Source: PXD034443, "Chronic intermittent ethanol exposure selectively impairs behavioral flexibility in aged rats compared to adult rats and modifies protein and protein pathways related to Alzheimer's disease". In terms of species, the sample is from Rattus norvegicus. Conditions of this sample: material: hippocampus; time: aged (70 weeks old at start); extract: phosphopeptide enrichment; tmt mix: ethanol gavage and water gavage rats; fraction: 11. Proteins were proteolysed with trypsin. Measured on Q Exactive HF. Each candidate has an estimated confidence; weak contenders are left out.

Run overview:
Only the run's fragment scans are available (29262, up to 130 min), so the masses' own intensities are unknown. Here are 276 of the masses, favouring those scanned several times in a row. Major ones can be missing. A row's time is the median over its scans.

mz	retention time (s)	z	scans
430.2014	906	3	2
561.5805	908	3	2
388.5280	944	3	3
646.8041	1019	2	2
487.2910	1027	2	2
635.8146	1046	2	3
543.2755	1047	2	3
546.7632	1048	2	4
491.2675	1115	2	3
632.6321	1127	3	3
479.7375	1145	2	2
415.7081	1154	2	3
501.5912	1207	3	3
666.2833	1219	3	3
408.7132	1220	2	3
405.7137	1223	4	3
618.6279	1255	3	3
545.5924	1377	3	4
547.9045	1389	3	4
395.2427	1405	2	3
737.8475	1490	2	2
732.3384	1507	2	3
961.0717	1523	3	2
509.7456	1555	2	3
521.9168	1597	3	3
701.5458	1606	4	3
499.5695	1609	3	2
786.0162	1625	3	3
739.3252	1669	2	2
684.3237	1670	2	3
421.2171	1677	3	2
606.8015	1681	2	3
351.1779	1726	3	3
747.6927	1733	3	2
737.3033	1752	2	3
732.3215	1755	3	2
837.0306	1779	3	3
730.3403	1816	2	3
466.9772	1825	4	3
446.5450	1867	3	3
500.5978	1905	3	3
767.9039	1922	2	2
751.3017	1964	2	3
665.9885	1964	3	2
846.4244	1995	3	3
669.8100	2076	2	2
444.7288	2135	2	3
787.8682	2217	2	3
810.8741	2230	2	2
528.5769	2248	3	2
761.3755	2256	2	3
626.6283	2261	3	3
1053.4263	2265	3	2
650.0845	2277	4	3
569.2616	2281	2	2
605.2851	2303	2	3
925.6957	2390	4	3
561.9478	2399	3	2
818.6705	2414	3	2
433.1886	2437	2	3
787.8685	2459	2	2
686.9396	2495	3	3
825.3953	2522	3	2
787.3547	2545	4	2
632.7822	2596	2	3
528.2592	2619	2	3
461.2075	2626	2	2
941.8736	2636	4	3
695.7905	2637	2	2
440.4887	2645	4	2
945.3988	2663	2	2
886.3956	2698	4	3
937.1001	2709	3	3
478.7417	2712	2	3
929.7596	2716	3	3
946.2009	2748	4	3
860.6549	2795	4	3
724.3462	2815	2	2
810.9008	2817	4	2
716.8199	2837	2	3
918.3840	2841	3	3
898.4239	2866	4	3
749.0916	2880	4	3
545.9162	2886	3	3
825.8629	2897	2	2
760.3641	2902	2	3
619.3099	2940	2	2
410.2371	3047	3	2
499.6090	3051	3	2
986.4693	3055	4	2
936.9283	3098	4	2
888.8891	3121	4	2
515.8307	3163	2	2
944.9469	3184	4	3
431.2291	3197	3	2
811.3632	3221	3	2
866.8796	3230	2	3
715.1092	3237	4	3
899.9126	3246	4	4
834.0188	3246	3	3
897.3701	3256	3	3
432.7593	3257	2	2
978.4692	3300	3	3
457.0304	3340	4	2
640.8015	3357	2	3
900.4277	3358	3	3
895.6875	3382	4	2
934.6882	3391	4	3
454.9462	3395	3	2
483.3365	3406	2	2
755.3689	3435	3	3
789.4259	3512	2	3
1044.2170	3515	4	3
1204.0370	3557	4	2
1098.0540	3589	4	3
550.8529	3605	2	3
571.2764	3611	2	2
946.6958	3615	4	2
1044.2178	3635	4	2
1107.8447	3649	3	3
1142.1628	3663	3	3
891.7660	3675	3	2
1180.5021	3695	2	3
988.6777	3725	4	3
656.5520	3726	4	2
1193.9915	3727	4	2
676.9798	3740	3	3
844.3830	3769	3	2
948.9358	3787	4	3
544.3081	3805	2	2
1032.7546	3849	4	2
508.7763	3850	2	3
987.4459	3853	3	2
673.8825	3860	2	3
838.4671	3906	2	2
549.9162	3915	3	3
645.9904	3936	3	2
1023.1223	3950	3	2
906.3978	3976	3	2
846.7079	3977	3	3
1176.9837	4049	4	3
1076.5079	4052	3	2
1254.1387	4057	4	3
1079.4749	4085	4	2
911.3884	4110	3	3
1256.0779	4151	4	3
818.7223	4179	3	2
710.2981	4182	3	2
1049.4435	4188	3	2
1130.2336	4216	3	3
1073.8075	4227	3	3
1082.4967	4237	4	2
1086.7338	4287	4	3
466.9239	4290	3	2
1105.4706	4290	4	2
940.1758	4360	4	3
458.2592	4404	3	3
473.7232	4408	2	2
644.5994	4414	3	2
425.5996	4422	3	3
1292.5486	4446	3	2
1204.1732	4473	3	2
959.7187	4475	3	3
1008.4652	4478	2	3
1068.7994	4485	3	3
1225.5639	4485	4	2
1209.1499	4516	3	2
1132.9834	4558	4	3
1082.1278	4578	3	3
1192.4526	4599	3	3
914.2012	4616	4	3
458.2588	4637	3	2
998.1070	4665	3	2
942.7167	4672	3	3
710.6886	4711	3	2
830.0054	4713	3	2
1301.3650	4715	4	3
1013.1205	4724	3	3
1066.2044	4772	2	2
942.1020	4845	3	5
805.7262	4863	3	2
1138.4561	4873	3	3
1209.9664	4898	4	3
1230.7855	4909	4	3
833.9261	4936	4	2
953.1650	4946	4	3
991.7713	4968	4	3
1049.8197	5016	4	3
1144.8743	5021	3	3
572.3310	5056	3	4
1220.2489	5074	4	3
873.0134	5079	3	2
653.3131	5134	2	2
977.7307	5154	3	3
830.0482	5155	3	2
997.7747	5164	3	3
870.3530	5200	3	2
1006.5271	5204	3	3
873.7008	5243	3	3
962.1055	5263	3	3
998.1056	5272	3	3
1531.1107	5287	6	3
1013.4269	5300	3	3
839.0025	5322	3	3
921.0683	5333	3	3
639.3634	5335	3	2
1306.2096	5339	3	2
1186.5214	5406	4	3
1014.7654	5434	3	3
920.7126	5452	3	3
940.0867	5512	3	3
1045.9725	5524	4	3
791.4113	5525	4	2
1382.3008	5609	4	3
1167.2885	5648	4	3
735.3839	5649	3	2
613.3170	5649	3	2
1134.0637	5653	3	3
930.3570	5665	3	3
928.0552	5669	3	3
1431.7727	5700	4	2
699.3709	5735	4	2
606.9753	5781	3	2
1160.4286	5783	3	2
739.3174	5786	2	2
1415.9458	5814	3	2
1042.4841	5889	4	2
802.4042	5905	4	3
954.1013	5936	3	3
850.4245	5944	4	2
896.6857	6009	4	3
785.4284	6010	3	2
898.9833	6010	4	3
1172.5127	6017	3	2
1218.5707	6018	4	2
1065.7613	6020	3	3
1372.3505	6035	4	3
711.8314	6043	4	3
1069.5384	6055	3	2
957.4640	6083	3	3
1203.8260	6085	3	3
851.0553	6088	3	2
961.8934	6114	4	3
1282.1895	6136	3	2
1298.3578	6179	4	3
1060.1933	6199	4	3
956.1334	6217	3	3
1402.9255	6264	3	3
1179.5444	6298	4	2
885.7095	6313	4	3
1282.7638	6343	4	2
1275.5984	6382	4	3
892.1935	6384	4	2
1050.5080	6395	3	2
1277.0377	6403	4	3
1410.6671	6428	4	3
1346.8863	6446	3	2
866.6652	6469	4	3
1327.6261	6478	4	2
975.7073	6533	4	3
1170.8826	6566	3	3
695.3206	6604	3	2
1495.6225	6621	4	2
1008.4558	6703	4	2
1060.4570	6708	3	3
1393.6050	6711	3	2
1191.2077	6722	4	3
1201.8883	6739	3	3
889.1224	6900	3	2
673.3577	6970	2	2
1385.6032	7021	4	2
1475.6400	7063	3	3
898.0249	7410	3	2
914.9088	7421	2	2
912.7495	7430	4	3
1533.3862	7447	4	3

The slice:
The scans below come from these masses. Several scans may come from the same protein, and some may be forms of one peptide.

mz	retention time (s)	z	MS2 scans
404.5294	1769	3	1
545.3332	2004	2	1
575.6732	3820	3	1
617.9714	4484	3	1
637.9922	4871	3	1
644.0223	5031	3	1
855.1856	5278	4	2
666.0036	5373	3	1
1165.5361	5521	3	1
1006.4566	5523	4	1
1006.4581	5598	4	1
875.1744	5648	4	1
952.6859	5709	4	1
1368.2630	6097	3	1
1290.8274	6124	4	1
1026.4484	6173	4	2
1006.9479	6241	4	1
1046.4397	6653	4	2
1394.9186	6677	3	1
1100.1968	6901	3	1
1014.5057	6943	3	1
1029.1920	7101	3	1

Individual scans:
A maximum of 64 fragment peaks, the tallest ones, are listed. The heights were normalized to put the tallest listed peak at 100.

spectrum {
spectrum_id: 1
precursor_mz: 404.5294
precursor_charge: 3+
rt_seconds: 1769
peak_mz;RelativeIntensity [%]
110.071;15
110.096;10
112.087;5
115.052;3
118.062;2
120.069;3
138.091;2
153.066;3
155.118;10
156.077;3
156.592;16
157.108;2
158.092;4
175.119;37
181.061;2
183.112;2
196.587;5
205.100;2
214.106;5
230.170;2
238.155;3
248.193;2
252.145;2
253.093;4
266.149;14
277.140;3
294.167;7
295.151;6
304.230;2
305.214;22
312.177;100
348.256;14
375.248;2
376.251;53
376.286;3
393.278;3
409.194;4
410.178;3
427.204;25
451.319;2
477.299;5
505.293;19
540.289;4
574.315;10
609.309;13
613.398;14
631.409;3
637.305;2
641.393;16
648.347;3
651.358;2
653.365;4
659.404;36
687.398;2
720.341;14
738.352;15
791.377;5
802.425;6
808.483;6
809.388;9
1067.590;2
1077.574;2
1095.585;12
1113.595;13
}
Fragment ions: imm(H) 110.071, imm(R-NH3) 112.087, y2++ 156.592, y1-H2O 157.108, y1-NH3 158.092, y1 175.119, y3-H2O++ 205.100, y3++ 214.106, internal DH 253.093, y2-H2O 294.167, y2-NH3 295.151, cleaved tag 305.214, y2 312.177, a1 348.256, b1 376.251, y3-H2O 409.194, y3-NH3 410.178, y3 427.204, a2 477.299, b2 505.293, y4 540.289, b3-H3PO4 574.315, y5-H3PO4 609.309, b4-H3PO4 687.398, y6-H3PO4 738.352, b5-H3PO4 802.425
Candidate: [+304.2071]-AES[+79.9663]LDHR, near certain, 99%

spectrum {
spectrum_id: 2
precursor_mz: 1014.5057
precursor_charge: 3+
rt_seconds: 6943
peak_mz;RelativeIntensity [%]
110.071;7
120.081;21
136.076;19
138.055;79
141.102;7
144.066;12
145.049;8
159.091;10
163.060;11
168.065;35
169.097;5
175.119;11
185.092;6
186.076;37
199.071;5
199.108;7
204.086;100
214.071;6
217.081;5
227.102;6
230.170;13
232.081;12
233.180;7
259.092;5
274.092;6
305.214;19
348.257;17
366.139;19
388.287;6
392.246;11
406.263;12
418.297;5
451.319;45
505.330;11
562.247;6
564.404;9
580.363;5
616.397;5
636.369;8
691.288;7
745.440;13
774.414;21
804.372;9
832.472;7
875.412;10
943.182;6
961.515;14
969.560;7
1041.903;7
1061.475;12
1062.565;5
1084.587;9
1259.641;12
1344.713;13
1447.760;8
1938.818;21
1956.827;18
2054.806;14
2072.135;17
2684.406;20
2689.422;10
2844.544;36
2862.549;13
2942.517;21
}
Fragment ions: imm(F) 120.081, cleaved tag 305.214, b1 392.246, y1 451.319, b2 505.330, y2 564.404, b3 636.369, y5 969.560, y6 1084.587, y12 2072.135
Candidate: [+304.2071]-SLMS[+79.9663]S[+79.9663]PEDLTK[+304.2071]DFEELK[+304.2071], very likely, 85%

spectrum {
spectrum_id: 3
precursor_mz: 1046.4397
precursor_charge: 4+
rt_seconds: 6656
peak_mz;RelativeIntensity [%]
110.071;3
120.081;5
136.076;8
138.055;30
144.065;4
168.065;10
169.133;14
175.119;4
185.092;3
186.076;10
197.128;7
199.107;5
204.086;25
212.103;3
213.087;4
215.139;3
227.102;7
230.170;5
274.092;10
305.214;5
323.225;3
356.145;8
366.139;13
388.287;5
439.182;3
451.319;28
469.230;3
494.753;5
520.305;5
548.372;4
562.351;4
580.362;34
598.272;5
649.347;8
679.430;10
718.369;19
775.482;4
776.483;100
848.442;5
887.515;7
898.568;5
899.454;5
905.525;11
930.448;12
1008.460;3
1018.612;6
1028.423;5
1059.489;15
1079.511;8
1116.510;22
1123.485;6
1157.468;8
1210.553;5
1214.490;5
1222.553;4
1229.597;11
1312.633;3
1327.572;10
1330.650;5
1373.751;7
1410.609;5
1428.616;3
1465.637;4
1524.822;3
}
Fragment ions: internal PV-CO 169.133, internal PD-CO 185.092, internal PV 197.128, internal PE-CO 199.107, internal PD 213.087, internal IT 215.139, internal PE 227.102, cleaved tag 305.214, internal PEE 356.145, y1 451.319, internal PEEL 469.230, b3 520.305, y2-H2O 562.351, y2 580.362, internal PEELE 598.272, b4 649.347, y3 679.430, b5-H3PO4 718.369, y4 776.483, y5-H2O 887.515, y5 905.525, b7-H3PO4 930.448, y6 1018.612, b7 1028.423, b8-H3PO4 1059.489, b9-H3PO4 1116.510, b8 1157.468, b9 1214.490, b10-H3PO4 1229.597, b10 1327.572, b11-H3PO4 1330.650, y9 1373.751, b11-H2O 1410.609, b11 1428.616
Candidate: [+304.2071]-GSAES[+79.9663]PDEGITTT[+79.9663]EGEGEC[+57.0215]EQT[+79.9663]PEELEPVEK[+304.2071], toss-up, 45% / [+304.2071]-GSAES[+79.9663]PDEGITT[+79.9663]TEGEGEC[+57.0215]EQT[+79.9663]PEELEPVEK[+304.2071], long shot, 30% / [+304.2071]-GSAES[+79.9663]PDEGITT[+79.9663]T[+79.9663]EGEGEC[+57.0215]EQTPEELEPVEK[+304.2071], long shot, 10% / [+304.2071]-GSAES[+79.9663]PDEGIT[+79.9663]TTEGEGEC[+57.0215]EQT[+79.9663]PEELEPVEK[+304.2071], long shot, 5%

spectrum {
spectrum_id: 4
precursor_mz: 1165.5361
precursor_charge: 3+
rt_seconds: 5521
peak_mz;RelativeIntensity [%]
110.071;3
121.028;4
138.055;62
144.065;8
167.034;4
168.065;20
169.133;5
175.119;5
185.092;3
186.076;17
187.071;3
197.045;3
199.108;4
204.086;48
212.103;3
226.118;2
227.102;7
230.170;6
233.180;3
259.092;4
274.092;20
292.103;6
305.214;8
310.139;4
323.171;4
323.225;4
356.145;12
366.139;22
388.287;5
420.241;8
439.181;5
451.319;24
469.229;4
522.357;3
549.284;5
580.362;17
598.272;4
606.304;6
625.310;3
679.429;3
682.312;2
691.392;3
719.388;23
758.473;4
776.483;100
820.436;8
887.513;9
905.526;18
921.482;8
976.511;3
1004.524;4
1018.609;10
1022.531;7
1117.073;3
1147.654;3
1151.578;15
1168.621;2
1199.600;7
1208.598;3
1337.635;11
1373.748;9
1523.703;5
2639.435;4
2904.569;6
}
Fragment ions: internal EG 187.071, internal PE-CO 199.108, internal PE 227.102, internal EE 259.092, cleaved tag 305.214, internal PEE 356.145, b1 420.241, y1 451.319, internal PEEL 469.229, b2 549.284, y2 580.362, internal PEELE 598.272, b3 606.304, y3 679.429, a4 691.392, b4 719.388, y4-H2O 758.473, y4 776.483, b5 820.436, y5-H2O 887.513, y5 905.526, b6 921.482, b7-H2O 1004.524, y6 1018.609, b7 1022.531, y7 1147.654, b8 1151.578, b9 1208.598, b10 1337.635, y9 1373.748, b12 1523.703
Candidate: [+304.2071]-DEGITTTEGEGEC[+57.0215]EQT[+79.9663]PEELEPVEK[+304.2071], near certain, 99%

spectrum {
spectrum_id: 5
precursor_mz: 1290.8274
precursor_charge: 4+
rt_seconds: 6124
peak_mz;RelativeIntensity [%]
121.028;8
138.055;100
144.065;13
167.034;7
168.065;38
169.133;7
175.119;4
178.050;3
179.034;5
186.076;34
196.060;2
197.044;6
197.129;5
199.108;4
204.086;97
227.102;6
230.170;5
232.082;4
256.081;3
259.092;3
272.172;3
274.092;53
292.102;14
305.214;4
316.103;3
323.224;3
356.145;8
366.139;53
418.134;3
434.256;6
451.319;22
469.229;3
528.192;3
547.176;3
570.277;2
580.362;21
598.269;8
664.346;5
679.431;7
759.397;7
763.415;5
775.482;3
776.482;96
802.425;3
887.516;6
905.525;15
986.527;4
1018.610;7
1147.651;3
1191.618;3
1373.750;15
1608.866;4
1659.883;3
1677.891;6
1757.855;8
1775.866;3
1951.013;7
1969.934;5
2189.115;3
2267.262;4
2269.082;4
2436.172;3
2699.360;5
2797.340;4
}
Fragment ions: cleaved tag 305.214, internal PEE 356.145, b1 434.256, y1 451.319, internal PEEL 469.229, y2 580.362, internal PEELE 598.269, b3 664.346, y3 679.431, b4 763.415, y4 776.482, y5-H2O 887.516, y5 905.525, y6 1018.610, y7 1147.651, y9 1373.750, b10-H3PO4 1608.866, b11-H3PO4 1775.866
Candidate: [+304.2071]-ETEVSK[+304.2071]GS[+79.9663]AES[+79.9663]PDEGITTTEGEGEC[+57.0215]EQT[+79.9663]PEELEPVEK[+304.2071], long shot, 20% / [+304.2071]-ETEVS[+79.9663]K[+304.2071]GSAES[+79.9663]PDEGITTTEGEGEC[+57.0215]EQT[+79.9663]PEELEPVEK[+304.2071], long shot, 20% / [+304.2071]-ETEVSK[+304.2071]GS[+79.9663]AES[+79.9663]PDEGIT[+79.9663]TTEGEGEC[+57.0215]EQTPEELEPVEK[+304.2071], long shot, 5% / [+304.2071]-ETEVSK[+304.2071]GS[+79.9663]AES[+79.9663]PDEGITT[+79.9663]TEGEGEC[+57.0215]EQTPEELEPVEK[+304.2071], long shot, 5%

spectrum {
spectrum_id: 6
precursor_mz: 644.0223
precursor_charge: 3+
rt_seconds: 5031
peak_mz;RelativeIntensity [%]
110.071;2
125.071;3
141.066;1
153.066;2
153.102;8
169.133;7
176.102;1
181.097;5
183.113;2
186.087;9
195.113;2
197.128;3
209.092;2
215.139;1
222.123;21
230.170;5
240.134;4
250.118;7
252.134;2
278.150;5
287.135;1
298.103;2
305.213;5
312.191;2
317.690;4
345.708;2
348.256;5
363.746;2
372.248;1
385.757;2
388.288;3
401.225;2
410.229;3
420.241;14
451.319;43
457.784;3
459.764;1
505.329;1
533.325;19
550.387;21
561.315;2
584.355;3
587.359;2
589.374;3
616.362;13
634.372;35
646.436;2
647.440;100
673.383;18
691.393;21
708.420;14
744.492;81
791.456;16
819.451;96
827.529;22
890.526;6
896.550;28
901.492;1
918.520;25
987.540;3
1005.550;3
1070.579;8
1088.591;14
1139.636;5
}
Fragment ions: internal PV-CO 169.133, internal GQ 186.087, internal PP 195.113, internal PV 197.128, internal LT 215.139, internal TGQ 287.135, cleaved tag 305.213, b1 420.241, y1 451.319, y6-H3PO4++ 457.784, a2 505.329, b2 533.325, y2 550.387, b3-H2O 616.362, b3 634.372, y3 647.440, b4-H2O 673.383, b4 691.393, y4 744.492, a5 791.456, b5 819.451, y5-H3PO4 827.529, a6 890.526, b6-NH3 901.492, b6 918.520, b7-H2O 987.540, b7 1005.550, b8-H3PO4 1088.591
Candidate: [+304.2071]-DLTGQVST[+79.9663]PPVK[+304.2071], near certain, 98%

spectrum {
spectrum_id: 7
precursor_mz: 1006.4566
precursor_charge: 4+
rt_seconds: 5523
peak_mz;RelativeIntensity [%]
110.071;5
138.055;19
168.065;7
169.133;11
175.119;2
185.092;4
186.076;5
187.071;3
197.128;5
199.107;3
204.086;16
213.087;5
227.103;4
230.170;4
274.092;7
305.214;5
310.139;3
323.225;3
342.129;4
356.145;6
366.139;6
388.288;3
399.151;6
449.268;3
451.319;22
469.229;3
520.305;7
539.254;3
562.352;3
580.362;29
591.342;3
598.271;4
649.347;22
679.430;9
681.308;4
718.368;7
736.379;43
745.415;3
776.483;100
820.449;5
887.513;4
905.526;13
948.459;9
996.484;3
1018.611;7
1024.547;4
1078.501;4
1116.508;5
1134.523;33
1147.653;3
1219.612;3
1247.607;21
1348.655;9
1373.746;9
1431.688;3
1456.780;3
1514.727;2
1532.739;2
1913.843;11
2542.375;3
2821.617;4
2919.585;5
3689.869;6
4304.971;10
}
Against scan 4, this peptide measures about 528.21 Da heavier. Shared peaks include that scan's y1, y2, y3, y4, y5, y6, y7 and y9. Shifted by that mass: scan 4's b1 to 948.459 (b7 here), b3 to 1134.523 (b9 here), b4 to 1247.607 (b10 here), b5 to 1348.655 (b11 here).
Fragment ions: internal PV-CO 169.133, internal SP 185.092, internal EG 187.071, internal PV 197.128, internal PE-CO 199.107, internal PD 213.087, internal PE 227.103, cleaved tag 305.214, internal PDE 342.129, internal PEE 356.145, internal PDEG 399.151, b2 449.268, y1 451.319, internal PEEL 469.229, b3 520.305, y2-H2O 562.352, y2 580.362, internal PEELE 598.271, b4 649.347, y3 679.430, b5-H2O 718.368, b5 736.379, y4 776.483, y5-H2O 887.513, y5 905.526, b7 948.459, y6 1018.611, b9-H2O 1116.508, b9 1134.523, y7 1147.653, a10 1219.612, b10 1247.607, b11 1348.655, y9 1373.746, b12-H2O 1431.688, y10-H3PO4 1456.780, b13-H2O 1532.739
Candidate: [+304.2071]-GSAESPDEGITTTEGEGEC[+57.0215]EQT[+79.9663]PEELEPVEK[+304.2071], likely, 75% / [+304.2071]-GSAESPDEGITT[+79.9663]TEGEGEC[+57.0215]EQTPEELEPVEK[+304.2071], long shot, 10% / [+304.2071]-GSAESPDEGITTT[+79.9663]EGEGEC[+57.0215]EQTPEELEPVEK[+304.2071], long shot, 10%

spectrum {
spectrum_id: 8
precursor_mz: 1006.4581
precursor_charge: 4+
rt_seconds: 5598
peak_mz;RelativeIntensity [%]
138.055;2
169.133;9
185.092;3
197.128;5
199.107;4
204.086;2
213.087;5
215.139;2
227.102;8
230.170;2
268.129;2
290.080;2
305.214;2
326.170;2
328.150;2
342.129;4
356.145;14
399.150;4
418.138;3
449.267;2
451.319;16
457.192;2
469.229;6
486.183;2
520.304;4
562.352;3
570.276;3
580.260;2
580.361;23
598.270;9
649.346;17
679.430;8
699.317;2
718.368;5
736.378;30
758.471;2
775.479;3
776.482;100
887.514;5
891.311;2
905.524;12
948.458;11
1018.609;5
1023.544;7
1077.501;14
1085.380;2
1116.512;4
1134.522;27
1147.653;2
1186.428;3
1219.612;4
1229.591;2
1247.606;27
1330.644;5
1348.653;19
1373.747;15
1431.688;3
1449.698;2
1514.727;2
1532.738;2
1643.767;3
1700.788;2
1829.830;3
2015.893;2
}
Against scan 4, the neutral mass is about 528.22 Da heavier. Recurring here: that scan's y1, y2, y3, y4, y5, y6, y7 and y9. Shifted by that mass: scan 4's b1 to 948.458 (b7 here), b2 to 1077.501 (b8 here), b3 to 1134.522 (b9 here), b4 to 1247.606 (b10 here), b5 to 1348.653 (b11 here).
Fragment ions: internal PV-CO 169.133, internal SP 185.092, internal PV 197.128, internal PE-CO 199.107, internal PD 213.087, internal IT 215.139, internal PE 227.102, internal EC[+57.0215] 290.080, cleaved tag 305.214, internal EPV 326.170, internal PDE 342.129, internal PEE 356.145, internal PDEG 399.150, internal C[+57.0215]EQ 418.138, b2 449.267, y1 451.319, internal PEEL 469.229, b3 520.304, y2-H2O 562.352, y2 580.361, internal PEELE 598.270, b4 649.346, y3 679.430, b5-H2O 718.368, b5 736.378, y4-H2O 758.471, y4 776.482, y5-H2O 887.514, y5 905.524, b7 948.458, y6 1018.609, b8 1077.501, b9-H2O 1116.512, b9 1134.522, y7 1147.653, a10 1219.612, b10-H2O 1229.591, b10 1247.606, b11-H2O 1330.644, b11 1348.653, y9 1373.747, b12-H2O 1431.688, b12 1449.698, b13-H2O 1532.738
Candidate: [+304.2071]-GSAESPDEGITTTEGEGEC[+57.0215]EQT[+79.9663]PEELEPVEK[+304.2071], toss-up, 55% / [+304.2071]-GSAESPDEGITTT[+79.9663]EGEGEC[+57.0215]EQTPEELEPVEK[+304.2071], toss-up, 40%

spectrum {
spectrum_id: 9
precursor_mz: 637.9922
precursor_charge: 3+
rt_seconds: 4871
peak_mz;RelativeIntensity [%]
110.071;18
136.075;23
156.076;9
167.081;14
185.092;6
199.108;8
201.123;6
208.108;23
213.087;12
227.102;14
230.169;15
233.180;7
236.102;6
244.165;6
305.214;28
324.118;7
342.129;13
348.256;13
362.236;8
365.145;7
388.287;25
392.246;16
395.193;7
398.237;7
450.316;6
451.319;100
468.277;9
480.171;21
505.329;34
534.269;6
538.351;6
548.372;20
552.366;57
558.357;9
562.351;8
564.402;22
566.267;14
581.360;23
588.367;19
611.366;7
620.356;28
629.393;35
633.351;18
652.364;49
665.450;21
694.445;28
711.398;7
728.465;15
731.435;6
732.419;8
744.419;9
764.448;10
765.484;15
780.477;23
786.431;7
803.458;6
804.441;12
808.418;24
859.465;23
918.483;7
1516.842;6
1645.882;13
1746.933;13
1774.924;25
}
Against scan 2, this peptide measures about 1129.54 Da lighter. The peaks in common include that scan's b1, b2 and y1.
Fragment ions: cleaved tag 305.214, internal PED-H2O 324.118, internal PED 342.129, b1 392.246, y1 451.319, b2 505.329, y2 552.366, b3-CH4SO 588.367, b3 652.364, y3 665.450, y4 780.477, b5-H3PO4 808.418
Candidate: [+304.2071]-SLM[+15.9949]SS[+79.9663]PEDLTK[+304.2071], very likely, 85% / [+304.2071]-SLM[+15.9949]S[+79.9663]SPEDLTK[+304.2071], long shot, 10%

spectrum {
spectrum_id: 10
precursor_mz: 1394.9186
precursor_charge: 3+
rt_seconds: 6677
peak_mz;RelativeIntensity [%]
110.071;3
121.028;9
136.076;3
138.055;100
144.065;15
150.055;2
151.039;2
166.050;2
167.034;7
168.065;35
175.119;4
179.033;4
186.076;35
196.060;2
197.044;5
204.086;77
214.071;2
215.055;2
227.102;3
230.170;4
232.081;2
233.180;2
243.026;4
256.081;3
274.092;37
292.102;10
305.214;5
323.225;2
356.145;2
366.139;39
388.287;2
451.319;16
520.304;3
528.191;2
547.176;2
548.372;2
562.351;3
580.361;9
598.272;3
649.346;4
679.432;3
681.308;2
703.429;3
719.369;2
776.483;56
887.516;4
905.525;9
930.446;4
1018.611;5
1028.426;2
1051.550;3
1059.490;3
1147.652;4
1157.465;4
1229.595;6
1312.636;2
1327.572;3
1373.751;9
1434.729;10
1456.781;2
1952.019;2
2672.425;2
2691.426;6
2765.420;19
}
Fragment ions: cleaved tag 305.214, internal PEE 356.145, y1 451.319, b3 520.304, y2-H2O 562.351, y2 580.361, internal PEELE 598.272, b4 649.346, y3 679.432, y4 776.483, y5-H2O 887.516, y5 905.525, b7-H3PO4 930.446, y6 1018.611, b7 1028.426, b8-H3PO4 1059.490, y7 1147.652, b8 1157.465, b10-H3PO4 1229.595, b10 1327.572, y9 1373.751, y10-H3PO4 1456.781
Candidate: [+304.2071]-GSAES[+79.9663]PDEGITT[+79.9663]TEGEGEC[+57.0215]EQT[+79.9663]PEELEPVEK[+304.2071], long shot, 35% / [+304.2071]-GSAES[+79.9663]PDEGITTT[+79.9663]EGEGEC[+57.0215]EQT[+79.9663]PEELEPVEK[+304.2071], long shot, 25% / [+304.2071]-GSAES[+79.9663]PDEGIT[+79.9663]TTEGEGEC[+57.0215]EQT[+79.9663]PEELEPVEK[+304.2071], long shot, 25%

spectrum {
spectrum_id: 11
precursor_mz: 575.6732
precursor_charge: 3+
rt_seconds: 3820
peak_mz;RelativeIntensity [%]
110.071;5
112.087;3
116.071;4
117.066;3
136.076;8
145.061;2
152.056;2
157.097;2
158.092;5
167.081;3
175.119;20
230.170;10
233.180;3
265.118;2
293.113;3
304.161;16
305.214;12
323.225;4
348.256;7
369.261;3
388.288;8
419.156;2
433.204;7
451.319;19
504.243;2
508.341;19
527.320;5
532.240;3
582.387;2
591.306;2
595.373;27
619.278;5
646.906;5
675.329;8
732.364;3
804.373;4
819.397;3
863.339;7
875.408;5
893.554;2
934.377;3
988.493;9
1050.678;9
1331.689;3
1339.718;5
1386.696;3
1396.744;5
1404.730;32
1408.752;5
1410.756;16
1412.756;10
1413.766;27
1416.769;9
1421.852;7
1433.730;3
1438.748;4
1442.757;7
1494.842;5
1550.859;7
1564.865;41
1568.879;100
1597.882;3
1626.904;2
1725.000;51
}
Fragment ions: imm(R-NH3) 112.087, y1-NH3 158.092, y1 175.119, y2 304.161, cleaved tag 305.214, b1++ 369.261, y3 433.204, b5++ 582.387, b6++ 646.906, y5 675.329, y6 804.373, y7 875.408, y8 988.493, b4 1050.678, b7 1421.852, p 1725.000
Candidate: [+304.2071]-K[+304.2071]IAELEEER, near certain, 99%

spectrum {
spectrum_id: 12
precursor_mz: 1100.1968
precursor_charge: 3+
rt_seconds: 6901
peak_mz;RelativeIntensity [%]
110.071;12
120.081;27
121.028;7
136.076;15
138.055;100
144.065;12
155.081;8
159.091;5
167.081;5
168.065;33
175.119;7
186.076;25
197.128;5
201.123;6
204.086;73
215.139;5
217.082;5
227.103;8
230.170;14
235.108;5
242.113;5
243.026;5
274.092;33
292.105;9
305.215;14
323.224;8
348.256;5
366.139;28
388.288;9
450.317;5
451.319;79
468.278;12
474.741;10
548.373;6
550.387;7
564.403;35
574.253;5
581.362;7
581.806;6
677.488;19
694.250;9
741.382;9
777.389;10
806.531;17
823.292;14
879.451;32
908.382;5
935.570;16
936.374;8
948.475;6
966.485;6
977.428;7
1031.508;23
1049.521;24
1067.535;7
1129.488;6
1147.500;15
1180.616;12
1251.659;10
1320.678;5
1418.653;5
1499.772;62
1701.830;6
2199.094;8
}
Fragment ions: imm(F) 120.081, imm(Y) 136.076, internal PGS 242.113, cleaved tag 305.215, y1 451.319, b1 468.278, y2 564.403, b2 581.362, y3 677.488, internal PGSC[+57.0215]YE 694.250, y10-H2O++ 741.382, y4 806.531, b5-H3PO4 879.451, y5 935.570, b6-H3PO4 966.485, b5 977.428, y16++ 1067.535, b7-H2O 1147.500, b8-H3PO4 1180.616, b9-H3PO4 1251.659, b10-H2O 1418.653, y10 1499.772, b13-H3PO4 1701.830
Candidate: [+304.2071]-YLS[+79.9663]NDSTLASFSEPGSC[+57.0215]YEELLK[+304.2071], near certain, 99%

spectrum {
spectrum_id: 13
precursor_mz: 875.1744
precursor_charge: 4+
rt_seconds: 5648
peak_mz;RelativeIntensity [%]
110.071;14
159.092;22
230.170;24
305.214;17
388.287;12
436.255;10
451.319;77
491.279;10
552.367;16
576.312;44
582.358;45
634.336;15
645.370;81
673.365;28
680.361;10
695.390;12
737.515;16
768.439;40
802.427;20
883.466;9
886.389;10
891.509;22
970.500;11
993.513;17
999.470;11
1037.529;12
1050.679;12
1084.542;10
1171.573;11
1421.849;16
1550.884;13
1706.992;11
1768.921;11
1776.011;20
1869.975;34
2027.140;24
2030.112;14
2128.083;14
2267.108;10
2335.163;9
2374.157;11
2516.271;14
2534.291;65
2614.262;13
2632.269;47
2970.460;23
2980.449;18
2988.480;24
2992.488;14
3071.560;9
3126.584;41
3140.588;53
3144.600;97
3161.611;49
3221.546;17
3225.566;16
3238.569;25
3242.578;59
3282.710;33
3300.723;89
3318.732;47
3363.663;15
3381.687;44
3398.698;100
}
Fragment ions: imm(W) 159.092, cleaved tag 305.214, y1 451.319, y2 582.358, b1 737.515, y3 768.439, y4 883.466, y5 970.500, b4 1050.679, y6 1084.542, y7 1171.573, b7 1421.849, b8 1550.884, b9 1706.992, b10-H3PO4 1776.011, b13-H3PO4 2128.083, b18-H3PO4 2632.269
Candidate: [+304.2071]-K[+304.2071]IAELEEERS[+79.9663]QGS[+79.9663]TSNSDWMK[+304.2071], likely, 70% / [+304.2071]-K[+304.2071]IAELEEERS[+79.9663]QGST[+79.9663]SNSDWMK[+304.2071], long shot, 15% / [+304.2071]-K[+304.2071]IAELEEERSQGS[+79.9663]T[+79.9663]SNSDWMK[+304.2071], long shot, 5%

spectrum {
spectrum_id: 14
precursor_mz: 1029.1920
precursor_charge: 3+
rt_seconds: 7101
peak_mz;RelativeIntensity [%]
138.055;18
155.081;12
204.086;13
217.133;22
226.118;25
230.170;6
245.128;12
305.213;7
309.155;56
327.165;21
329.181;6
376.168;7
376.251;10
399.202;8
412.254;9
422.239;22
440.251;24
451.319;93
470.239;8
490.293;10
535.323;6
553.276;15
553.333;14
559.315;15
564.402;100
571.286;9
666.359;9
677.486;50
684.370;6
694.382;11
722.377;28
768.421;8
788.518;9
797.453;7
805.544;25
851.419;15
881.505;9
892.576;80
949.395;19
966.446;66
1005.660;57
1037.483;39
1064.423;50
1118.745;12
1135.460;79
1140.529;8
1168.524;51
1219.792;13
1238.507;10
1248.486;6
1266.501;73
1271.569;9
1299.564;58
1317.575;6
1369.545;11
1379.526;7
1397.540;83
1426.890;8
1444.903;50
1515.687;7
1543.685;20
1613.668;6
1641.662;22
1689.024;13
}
Fragment ions: internal PG 155.081, internal PF-CO 217.133, internal PGA 226.118, internal PF 245.128, cleaved tag 305.213, internal PGAT 327.165, internal ISQ 329.181, internal MPF 376.168, b1 376.251, internal PFPG 399.202, internal PGATI 440.251, y1 451.319, internal PFPGA 470.239, b2 490.293, internal PGATII 553.333, b3-H3PO4 559.315, y2 564.402, internal PFPGAT 571.286, y3 677.486, b4-H3PO4 722.377, y4-NH3 788.518, y4 805.544, b5-H3PO4 851.419, y5 892.576, b5 949.395, b6-H3PO4 966.446, y6 1005.660, b7-H3PO4 1037.483, b6 1064.423, y7 1118.745, b7 1135.460, b8-H3PO4 1168.524, y8 1219.792, a8 1238.507, b8-H2O 1248.486, b8 1266.501, b9-H3PO4 1299.564, a9 1369.545, b9-H2O 1379.526, b9 1397.540, y11-H2O 1426.890, y11 1444.903, b11-H3PO4 1543.685, a11 1613.668, b11 1641.662, y13 1689.024
Candidate: [+304.2071]-ANS[+79.9663]YEDAMMPFPGATIISQLLK[+304.2071], near certain, 99%

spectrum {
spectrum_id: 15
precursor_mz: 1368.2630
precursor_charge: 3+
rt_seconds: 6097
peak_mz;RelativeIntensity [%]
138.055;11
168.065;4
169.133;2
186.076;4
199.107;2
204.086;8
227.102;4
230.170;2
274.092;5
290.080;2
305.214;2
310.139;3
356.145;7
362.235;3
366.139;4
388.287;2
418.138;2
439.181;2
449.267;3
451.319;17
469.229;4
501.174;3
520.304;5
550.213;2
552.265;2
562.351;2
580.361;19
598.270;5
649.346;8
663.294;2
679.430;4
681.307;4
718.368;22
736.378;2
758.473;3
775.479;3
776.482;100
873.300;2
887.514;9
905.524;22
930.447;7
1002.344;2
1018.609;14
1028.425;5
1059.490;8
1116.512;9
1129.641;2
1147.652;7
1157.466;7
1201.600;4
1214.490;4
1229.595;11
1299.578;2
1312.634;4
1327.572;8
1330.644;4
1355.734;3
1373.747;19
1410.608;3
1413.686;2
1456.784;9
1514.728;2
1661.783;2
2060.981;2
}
Compared with scan 4, the neutral mass is about 608.18 Da heavier. Recurring here: scan 4's y1, y2, y3, y4, y5, y6, y7 and y9. Moved by the same mass: scan 4's b1 to 1028.425 (b7 here), b2 to 1157.466 (b8 here), b3 to 1214.490 (b9 here), b4 to 1327.572 (b10 here).
Fragment ions: internal PE-CO 199.107, internal PE 227.102, internal EC[+57.0215] 290.080, cleaved tag 305.214, internal PEE 356.145, b1 362.235, internal C[+57.0215]EQ 418.138, b2 449.267, y1 451.319, internal PEEL 469.229, b3 520.304, y2-H2O 562.351, y2 580.361, internal PEELE 598.270, b4 649.346, y3 679.430, b5-H3PO4 718.368, y4-H2O 758.473, y4 776.482, y5-H2O 887.514, y5 905.524, b7-H3PO4 930.447, y6 1018.609, b7 1028.425, b8-H3PO4 1059.490, b9-H3PO4 1116.512, y7-H2O 1129.641, y7 1147.652, b8 1157.466, b9 1214.490, b10-H3PO4 1229.595, a10 1299.578, b10 1327.572, b11-H3PO4 1330.644, y9-H2O 1355.734, y9 1373.747, b11-H2O 1410.608, y10-H3PO4 1456.784, b14-H3PO4 1661.783
Candidate: [+304.2071]-GSAES[+79.9663]PDEGITTTEGEGEC[+57.0215]EQT[+79.9663]PEELEPVEK[+304.2071], near certain, 98%

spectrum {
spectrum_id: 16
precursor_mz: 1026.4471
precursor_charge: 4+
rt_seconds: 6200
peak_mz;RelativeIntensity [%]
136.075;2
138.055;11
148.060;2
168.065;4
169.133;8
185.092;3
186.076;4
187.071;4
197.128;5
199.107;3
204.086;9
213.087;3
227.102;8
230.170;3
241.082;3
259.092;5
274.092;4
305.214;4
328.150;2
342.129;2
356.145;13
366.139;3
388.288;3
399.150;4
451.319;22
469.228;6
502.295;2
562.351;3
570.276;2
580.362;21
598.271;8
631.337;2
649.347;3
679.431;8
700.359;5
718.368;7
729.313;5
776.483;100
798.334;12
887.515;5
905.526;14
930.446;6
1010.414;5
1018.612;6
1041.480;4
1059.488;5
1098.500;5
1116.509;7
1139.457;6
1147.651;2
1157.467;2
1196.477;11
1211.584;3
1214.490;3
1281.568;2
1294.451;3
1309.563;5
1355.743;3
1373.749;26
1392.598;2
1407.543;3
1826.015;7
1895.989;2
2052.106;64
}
Fragment ions: internal PV-CO 169.133, internal SP 185.092, internal EG 187.071, internal PV 197.128, internal PE-CO 199.107, internal PD 213.087, internal PE 227.102, internal EE-H2O 241.082, internal EE 259.092, cleaved tag 305.214, internal PDE 342.129, internal PEE 356.145, internal PDEG 399.150, y1 451.319, internal PEEL 469.228, b3-H3PO4 502.295, y2-H2O 562.351, y2 580.362, internal PEELE 598.271, b4-H3PO4 631.337, y3 679.431, b5-H3PO4 718.368, b4 729.313, y4 776.483, b5-H2O 798.334, y5-H2O 887.515, y5 905.526, b7-H3PO4 930.446, b7-H2O 1010.414, y6 1018.612, b8-H3PO4 1059.488, b9-H3PO4 1116.509, b8-H2O 1139.457, y7 1147.651, b8 1157.467, b9-H2O 1196.477, b9 1214.490, b10-H2O 1309.563, y9-H2O 1355.743, y9 1373.749
Candidate: [+304.2071]-GS[+79.9663]AESPDEGITTTEGEGEC[+57.0215]EQT[+79.9663]PEELEPVEK[+304.2071], long shot, 25% / [+304.2071]-GS[+79.9663]AESPDEGIT[+79.9663]TTEGEGEC[+57.0215]EQTPEELEPVEK[+304.2071], long shot, 20% / [+304.2071]-GS[+79.9663]AES[+79.9663]PDEGITTTEGEGEC[+57.0215]EQTPEELEPVEK[+304.2071], long shot, 15% / [+304.2071]-GS[+79.9663]AESPDEGITT[+79.9663]TEGEGEC[+57.0215]EQTPEELEPVEK[+304.2071], long shot, 10%

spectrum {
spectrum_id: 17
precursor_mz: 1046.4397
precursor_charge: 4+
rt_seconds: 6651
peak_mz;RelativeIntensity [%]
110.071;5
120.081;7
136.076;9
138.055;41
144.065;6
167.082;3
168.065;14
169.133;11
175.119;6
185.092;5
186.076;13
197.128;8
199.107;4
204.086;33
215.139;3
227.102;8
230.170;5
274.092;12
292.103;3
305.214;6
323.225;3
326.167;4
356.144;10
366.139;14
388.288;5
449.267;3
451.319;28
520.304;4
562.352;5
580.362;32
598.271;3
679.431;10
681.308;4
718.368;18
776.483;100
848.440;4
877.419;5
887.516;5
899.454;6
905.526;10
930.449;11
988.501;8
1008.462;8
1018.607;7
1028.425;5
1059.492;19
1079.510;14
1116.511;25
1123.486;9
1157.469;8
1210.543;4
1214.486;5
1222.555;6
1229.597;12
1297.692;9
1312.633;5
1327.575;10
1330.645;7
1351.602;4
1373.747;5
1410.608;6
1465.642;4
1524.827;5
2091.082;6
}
Fragment ions: internal PV-CO 169.133, internal PV 197.128, internal PE-CO 199.107, internal IT 215.139, internal PE 227.102, cleaved tag 305.214, internal PEE 356.144, b2 449.267, y1 451.319, b3 520.304, y2-H2O 562.352, y2 580.362, internal PEELE 598.271, y3 679.431, b5-H3PO4 718.368, y4 776.483, y5-H2O 887.516, y5 905.526, b7-H3PO4 930.449, y6 1018.607, b7 1028.425, b8-H3PO4 1059.492, b9-H3PO4 1116.511, b8 1157.469, b9 1214.486, b10-H3PO4 1229.597, b10 1327.575, b11-H3PO4 1330.645, y9 1373.747, b11-H2O 1410.608
Candidate: [+304.2071]-GSAES[+79.9663]PDEGITTT[+79.9663]EGEGEC[+57.0215]EQT[+79.9663]PEELEPVEK[+304.2071], toss-up, 45% / [+304.2071]-GSAES[+79.9663]PDEGITT[+79.9663]TEGEGEC[+57.0215]EQT[+79.9663]PEELEPVEK[+304.2071], long shot, 30% / [+304.2071]-GSAES[+79.9663]PDEGITT[+79.9663]T[+79.9663]EGEGEC[+57.0215]EQTPEELEPVEK[+304.2071], long shot, 10% / [+304.2071]-GSAES[+79.9663]PDEGIT[+79.9663]TTEGEGEC[+57.0215]EQT[+79.9663]PEELEPVEK[+304.2071], long shot, 10%

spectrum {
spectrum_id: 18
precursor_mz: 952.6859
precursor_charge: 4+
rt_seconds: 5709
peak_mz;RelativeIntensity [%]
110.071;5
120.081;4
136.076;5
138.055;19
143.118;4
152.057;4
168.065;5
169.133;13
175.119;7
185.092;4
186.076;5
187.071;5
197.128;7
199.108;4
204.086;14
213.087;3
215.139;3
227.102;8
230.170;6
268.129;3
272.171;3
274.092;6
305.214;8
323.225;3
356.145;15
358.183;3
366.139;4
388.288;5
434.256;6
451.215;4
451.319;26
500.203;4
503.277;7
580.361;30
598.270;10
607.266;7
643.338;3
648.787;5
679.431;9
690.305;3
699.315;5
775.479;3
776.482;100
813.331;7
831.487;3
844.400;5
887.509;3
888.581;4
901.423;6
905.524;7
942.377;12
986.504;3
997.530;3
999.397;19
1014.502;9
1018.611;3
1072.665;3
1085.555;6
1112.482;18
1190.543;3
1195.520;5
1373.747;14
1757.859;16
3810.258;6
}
Relative to scan 15, this peptide measures about 295.05 Da lighter. The peaks in common include that scan's y1, y2, y3, y4, y5, y6 and y9.
Fragment ions: internal PV-CO 169.133, internal PD-CO 185.092, internal EG 187.071, internal PV 197.128, internal TP 199.108, internal PD 213.087, internal IT 215.139, internal PE 227.102, cleaved tag 305.214, internal PEE 356.145, b1 434.256, y1 451.319, b2-H3PO4 503.277, y2 580.361, internal PEELE 598.270, y3 679.431, y4 776.482, b4 813.331, b5-H3PO4 844.400, y5-H2O 887.509, b6-H3PO4 901.423, y5 905.524, b5 942.377, b6 999.397, b7-H3PO4 1014.502, y6 1018.611, b7 1112.482, b8-H2O 1195.520, y9 1373.747
Candidate: [+304.2071]-ES[+79.9663]PDEGITTTEGEGEC[+57.0215]EQTPEELEPVEK[+304.2071], very likely, 90%

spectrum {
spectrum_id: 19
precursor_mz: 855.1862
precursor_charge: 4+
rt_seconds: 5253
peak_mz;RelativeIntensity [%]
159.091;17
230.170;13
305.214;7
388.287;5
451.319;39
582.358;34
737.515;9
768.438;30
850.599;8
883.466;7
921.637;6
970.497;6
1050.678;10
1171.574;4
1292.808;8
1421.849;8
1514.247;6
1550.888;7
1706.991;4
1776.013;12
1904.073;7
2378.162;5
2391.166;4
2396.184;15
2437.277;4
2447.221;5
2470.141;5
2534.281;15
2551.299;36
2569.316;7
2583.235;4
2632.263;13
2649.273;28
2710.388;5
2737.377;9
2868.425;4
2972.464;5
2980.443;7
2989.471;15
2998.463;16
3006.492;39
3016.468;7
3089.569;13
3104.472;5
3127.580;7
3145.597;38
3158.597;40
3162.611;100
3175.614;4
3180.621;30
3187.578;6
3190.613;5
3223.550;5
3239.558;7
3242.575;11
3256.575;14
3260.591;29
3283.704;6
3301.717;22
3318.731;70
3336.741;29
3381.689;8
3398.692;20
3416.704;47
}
Fragment ions: imm(W) 159.091, cleaved tag 305.214, y1 451.319, y2 582.358, b1 737.515, y3 768.438, b2 850.599, y4 883.466, b3 921.637, y5 970.497, b4 1050.678, y7 1171.574, b6 1292.808, b7 1421.849, b8 1550.888, b9 1706.991, b10-H3PO4 1776.013, b11-H3PO4 1904.073, b17-H3PO4 2437.277, y19-H3PO4 2470.141, y20-H3PO4 2583.235, b18-H2O 2632.263
Candidate: [+304.2071]-K[+304.2071]IAELEEERS[+79.9663]QGSTSNSDWMK[+304.2071], likely, 70% / [+304.2071]-K[+304.2071]IAELEEERSQGS[+79.9663]TSNSDWMK[+304.2071], long shot, 15% / [+304.2071]-K[+304.2071]IAELEEERSQGST[+79.9663]SNSDWMK[+304.2071], long shot, 5%

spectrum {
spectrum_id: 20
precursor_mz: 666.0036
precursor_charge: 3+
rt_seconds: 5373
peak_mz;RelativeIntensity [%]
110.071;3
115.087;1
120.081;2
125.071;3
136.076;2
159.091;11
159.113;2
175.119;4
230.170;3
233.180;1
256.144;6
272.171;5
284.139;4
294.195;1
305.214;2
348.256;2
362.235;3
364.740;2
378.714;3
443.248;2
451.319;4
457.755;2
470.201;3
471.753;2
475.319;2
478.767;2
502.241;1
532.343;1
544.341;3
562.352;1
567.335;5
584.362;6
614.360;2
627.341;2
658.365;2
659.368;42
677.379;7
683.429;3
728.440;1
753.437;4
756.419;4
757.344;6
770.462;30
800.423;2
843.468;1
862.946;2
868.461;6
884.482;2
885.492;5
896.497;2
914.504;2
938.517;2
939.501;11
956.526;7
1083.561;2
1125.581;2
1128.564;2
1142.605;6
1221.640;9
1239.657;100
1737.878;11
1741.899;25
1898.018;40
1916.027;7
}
Fragment ions: imm(W) 159.091, y1 175.119, internal PW-CO 256.144, y2 272.171, internal PW 284.139, cleaved tag 305.214, b1 362.235, y8++ 443.248, internal DPWA 470.201, b2 475.319, y9++ 478.767, b3-H3PO4 544.341, y5-NH3 567.335, y5 584.362, b4-H3PO4 659.368, y6 683.429, y7-NH3 753.437, b5-H3PO4 756.419, b4 757.344, y7 770.462, y8-NH3 868.461, y8 885.492, y9-H2O 938.517, y9-NH3 939.501, y9 956.526, y10-NH3 1125.581, b8-H3PO4 1128.564, y10 1142.605, y11-H2O 1221.640, y11 1239.657
Candidate: [+304.2071]-GLS[+79.9663]DPWADSVGVRPR, near certain, 99%

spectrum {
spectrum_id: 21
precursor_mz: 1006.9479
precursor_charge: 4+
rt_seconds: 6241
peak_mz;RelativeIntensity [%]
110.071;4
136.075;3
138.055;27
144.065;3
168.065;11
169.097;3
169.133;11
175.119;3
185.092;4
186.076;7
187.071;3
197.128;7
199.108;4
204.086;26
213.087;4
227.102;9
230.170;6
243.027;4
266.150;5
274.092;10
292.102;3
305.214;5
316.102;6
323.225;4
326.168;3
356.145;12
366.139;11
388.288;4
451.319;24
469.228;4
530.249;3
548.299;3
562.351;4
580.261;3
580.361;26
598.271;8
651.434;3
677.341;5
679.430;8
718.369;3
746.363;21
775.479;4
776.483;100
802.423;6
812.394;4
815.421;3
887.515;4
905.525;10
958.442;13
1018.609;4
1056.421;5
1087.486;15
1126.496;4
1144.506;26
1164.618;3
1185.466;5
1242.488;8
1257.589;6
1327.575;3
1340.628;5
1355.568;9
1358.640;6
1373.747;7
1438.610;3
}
Fragment ions: cleaved tag 305.214, internal EPV 326.168, internal PEE 356.145, y1 451.319, internal PEEL 469.228, y2-H2O 562.351, y2 580.361, internal PEELE 598.271, y3 679.430, b5-H3PO4 718.369, y4 776.483, b6-H3PO4 815.421, y5-H2O 887.515, y5 905.525, y6 1018.609, b10 1327.575, y9 1373.747
Candidate: [+304.2071]-GSAES[+79.9663]PDEGITTTEGEGEC[+57.0215]EQTPEELEPVEK[+304.2071] selected as M+2, likely, 80%

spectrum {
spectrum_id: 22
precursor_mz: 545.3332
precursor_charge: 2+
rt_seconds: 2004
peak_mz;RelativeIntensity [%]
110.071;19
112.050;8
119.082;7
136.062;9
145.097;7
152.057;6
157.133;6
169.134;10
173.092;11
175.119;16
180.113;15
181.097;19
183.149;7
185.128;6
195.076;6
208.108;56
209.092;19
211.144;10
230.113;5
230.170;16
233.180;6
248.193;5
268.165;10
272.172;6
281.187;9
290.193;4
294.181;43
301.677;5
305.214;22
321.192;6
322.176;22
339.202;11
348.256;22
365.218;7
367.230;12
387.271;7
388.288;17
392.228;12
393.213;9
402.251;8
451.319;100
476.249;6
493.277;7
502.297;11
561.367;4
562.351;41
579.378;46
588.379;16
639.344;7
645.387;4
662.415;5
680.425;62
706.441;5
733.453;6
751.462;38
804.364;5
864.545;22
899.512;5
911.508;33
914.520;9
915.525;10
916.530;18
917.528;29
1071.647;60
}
Fragment ions: internal AT-CO 145.097, internal LA-CO 157.133, internal AT 173.092, internal PL-CO 183.149, internal LA 185.128, b2-H2O 208.108, b2-NH3 209.092, internal PL 211.144, internal TQ 230.113, cleaved tag 305.214, b3-H2O 321.192, b3-NH3 322.176, b3 339.202, y4-H2O++ 367.230, b4-H2O 392.228, b4-NH3 393.213, y1 451.319, b5-H2O 493.277, y2-H2O 561.367, y2-NH3 562.351, y2 579.378, b6 639.344, y3-H2O 662.415, y3 680.425, y4-H2O 733.453, y4 751.462, y5 864.545
Candidate: QPLATQK[+304.2071], near certain, 99%

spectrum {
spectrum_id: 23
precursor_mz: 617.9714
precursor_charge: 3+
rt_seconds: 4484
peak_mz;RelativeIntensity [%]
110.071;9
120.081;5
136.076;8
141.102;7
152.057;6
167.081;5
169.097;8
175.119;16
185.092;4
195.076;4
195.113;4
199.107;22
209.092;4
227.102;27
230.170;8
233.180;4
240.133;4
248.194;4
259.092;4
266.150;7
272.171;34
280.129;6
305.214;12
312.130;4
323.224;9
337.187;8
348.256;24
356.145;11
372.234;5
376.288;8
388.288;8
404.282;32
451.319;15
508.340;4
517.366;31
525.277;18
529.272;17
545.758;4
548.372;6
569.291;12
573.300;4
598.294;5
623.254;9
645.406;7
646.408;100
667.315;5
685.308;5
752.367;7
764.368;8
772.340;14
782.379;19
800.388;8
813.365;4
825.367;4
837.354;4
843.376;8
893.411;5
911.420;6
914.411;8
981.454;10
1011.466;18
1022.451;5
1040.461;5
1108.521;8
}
Fragment ions: internal PA-CO 141.102, internal PS-H2O 167.081, internal PA 169.097, y1 175.119, internal PS 185.092, internal PP 195.113, internal EP-CO 199.107, internal EP-H2O 209.092, internal EP 227.102, internal PAA 240.133, internal PPA 266.150, y2 272.171, cleaved tag 305.214, y5++ 312.130, internal PPAA 337.187, a1 376.288, b1 404.282, b2 517.366, y5-H3PO4 525.277, y5 623.254, b3 646.408, y6-H3PO4 685.308, y7-H3PO4 772.340, y8-H3PO4 843.376, y9-H3PO4 914.411, y10-H3PO4 1011.466, y11-H3PO4 1108.521
Candidate: [+304.2071]-VIEPPAASC[+57.0215]PSS[+79.9663]PR, very likely, 90% / [+304.2071]-VIEPPAASC[+57.0215]PS[+79.9663]SPR, long shot, 10%

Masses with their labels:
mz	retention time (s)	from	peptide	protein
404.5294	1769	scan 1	[+304.2071]-AES[+79.9663]LDHR	Cacna1h
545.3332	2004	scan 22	QPLATQK[+304.2071]	Map1b
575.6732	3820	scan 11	[+304.2071]-K[+304.2071]IAELEEER	Map1b
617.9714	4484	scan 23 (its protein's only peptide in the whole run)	[+304.2071]-VIEPPAASC[+57.0215]PSS[+79.9663]PR (site uncertain)	Ralgdsl3 (rests on one peptide)
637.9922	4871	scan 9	[+304.2071]-SLM[+15.9949]SS[+79.9663]PEDLTK[+304.2071] (site uncertain)	Map1b
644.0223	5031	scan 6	[+304.2071]-DLTGQVST[+79.9663]PPVK[+304.2071]	Map1b
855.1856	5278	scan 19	[+304.2071]-K[+304.2071]IAELEEERS[+79.9663]QGSTSNSDWMK[+304.2071] (site uncertain)	Map1b
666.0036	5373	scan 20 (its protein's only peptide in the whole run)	[+304.2071]-GLS[+79.9663]DPWADSVGVRPR	Trhde (rests on one peptide)
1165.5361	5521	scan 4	[+304.2071]-DEGITTTEGEGEC[+57.0215]EQT[+79.9663]PEELEPVEK[+304.2071]	Map1b
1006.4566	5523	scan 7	[+304.2071]-GSAESPDEGITTTEGEGEC[+57.0215]EQT[+79.9663]PEELEPVEK[+304.2071] (site uncertain)	Map1b
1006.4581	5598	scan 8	[+304.2071]-GSAESPDEGITTTEGEGEC[+57.0215]EQT[+79.9663]PEELEPVEK[+304.2071] (site uncertain)	Map1b
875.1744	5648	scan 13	[+304.2071]-K[+304.2071]IAELEEERS[+79.9663]QGS[+79.9663]TSNSDWMK[+304.2071] (site uncertain)	Map1b
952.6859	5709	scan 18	[+304.2071]-ES[+79.9663]PDEGITTTEGEGEC[+57.0215]EQTPEELEPVEK[+304.2071]	Map1b
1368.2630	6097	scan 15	[+304.2071]-GSAES[+79.9663]PDEGITTTEGEGEC[+57.0215]EQT[+79.9663]PEELEPVEK[+304.2071]	Map1b
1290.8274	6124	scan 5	[+304.2071]-ETEVSK[+304.2071]GS[+79.9663]AES[+79.9663]PDEGITTTEGEGEC[+57.0215]EQT[+79.9663]PEELEPVEK[+304.2071] (only a guess)	Map1b, if the peptide is right
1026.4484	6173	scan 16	[+304.2071]-GS[+79.9663]AESPDEGITTTEGEGEC[+57.0215]EQT[+79.9663]PEELEPVEK[+304.2071] (only a guess)	Map1b, if the peptide is right
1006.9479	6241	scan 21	[+304.2071]-GSAES[+79.9663]PDEGITTTEGEGEC[+57.0215]EQTPEELEPVEK[+304.2071] selected as M+2 (uncertain)	Map1b, if the peptide is right
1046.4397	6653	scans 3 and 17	[+304.2071]-GSAES[+79.9663]PDEGITTT[+79.9663]EGEGEC[+57.0215]EQT[+79.9663]PEELEPVEK[+304.2071] (site uncertain)	Map1b
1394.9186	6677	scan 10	[+304.2071]-GSAES[+79.9663]PDEGITT[+79.9663]TEGEGEC[+57.0215]EQT[+79.9663]PEELEPVEK[+304.2071] (site uncertain)	Map1b
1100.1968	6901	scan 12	[+304.2071]-YLS[+79.9663]NDSTLASFSEPGSC[+57.0215]YEELLK[+304.2071]	Cacna1h
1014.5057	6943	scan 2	[+304.2071]-SLMS[+79.9663]S[+79.9663]PEDLTK[+304.2071]DFEELK[+304.2071]	Map1b
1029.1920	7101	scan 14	[+304.2071]-ANS[+79.9663]YEDAMMPFPGATIISQLLK[+304.2071]	Prox1

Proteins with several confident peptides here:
- Scans 1 and 12: 2 peptides of Voltage-dependent T-type calcium channel subunit alpha-1H (Cacna1h, Q9EQ60). These scans cover residues 440-462 and 1201-1207 of its 2359 residues.
- Scans 2, 3, 4, 6, 7, 8, 9, 10, 11, 13, 15, 17, 18, 19 and 22: 9 peptides of Microtubule-associated protein 1B (Map1b, P15205). These scans cover residues 327-347, 513-531, 821-837 and 880-910 of its 2461 residues. Scans 5, 16 and 21 may belong here too.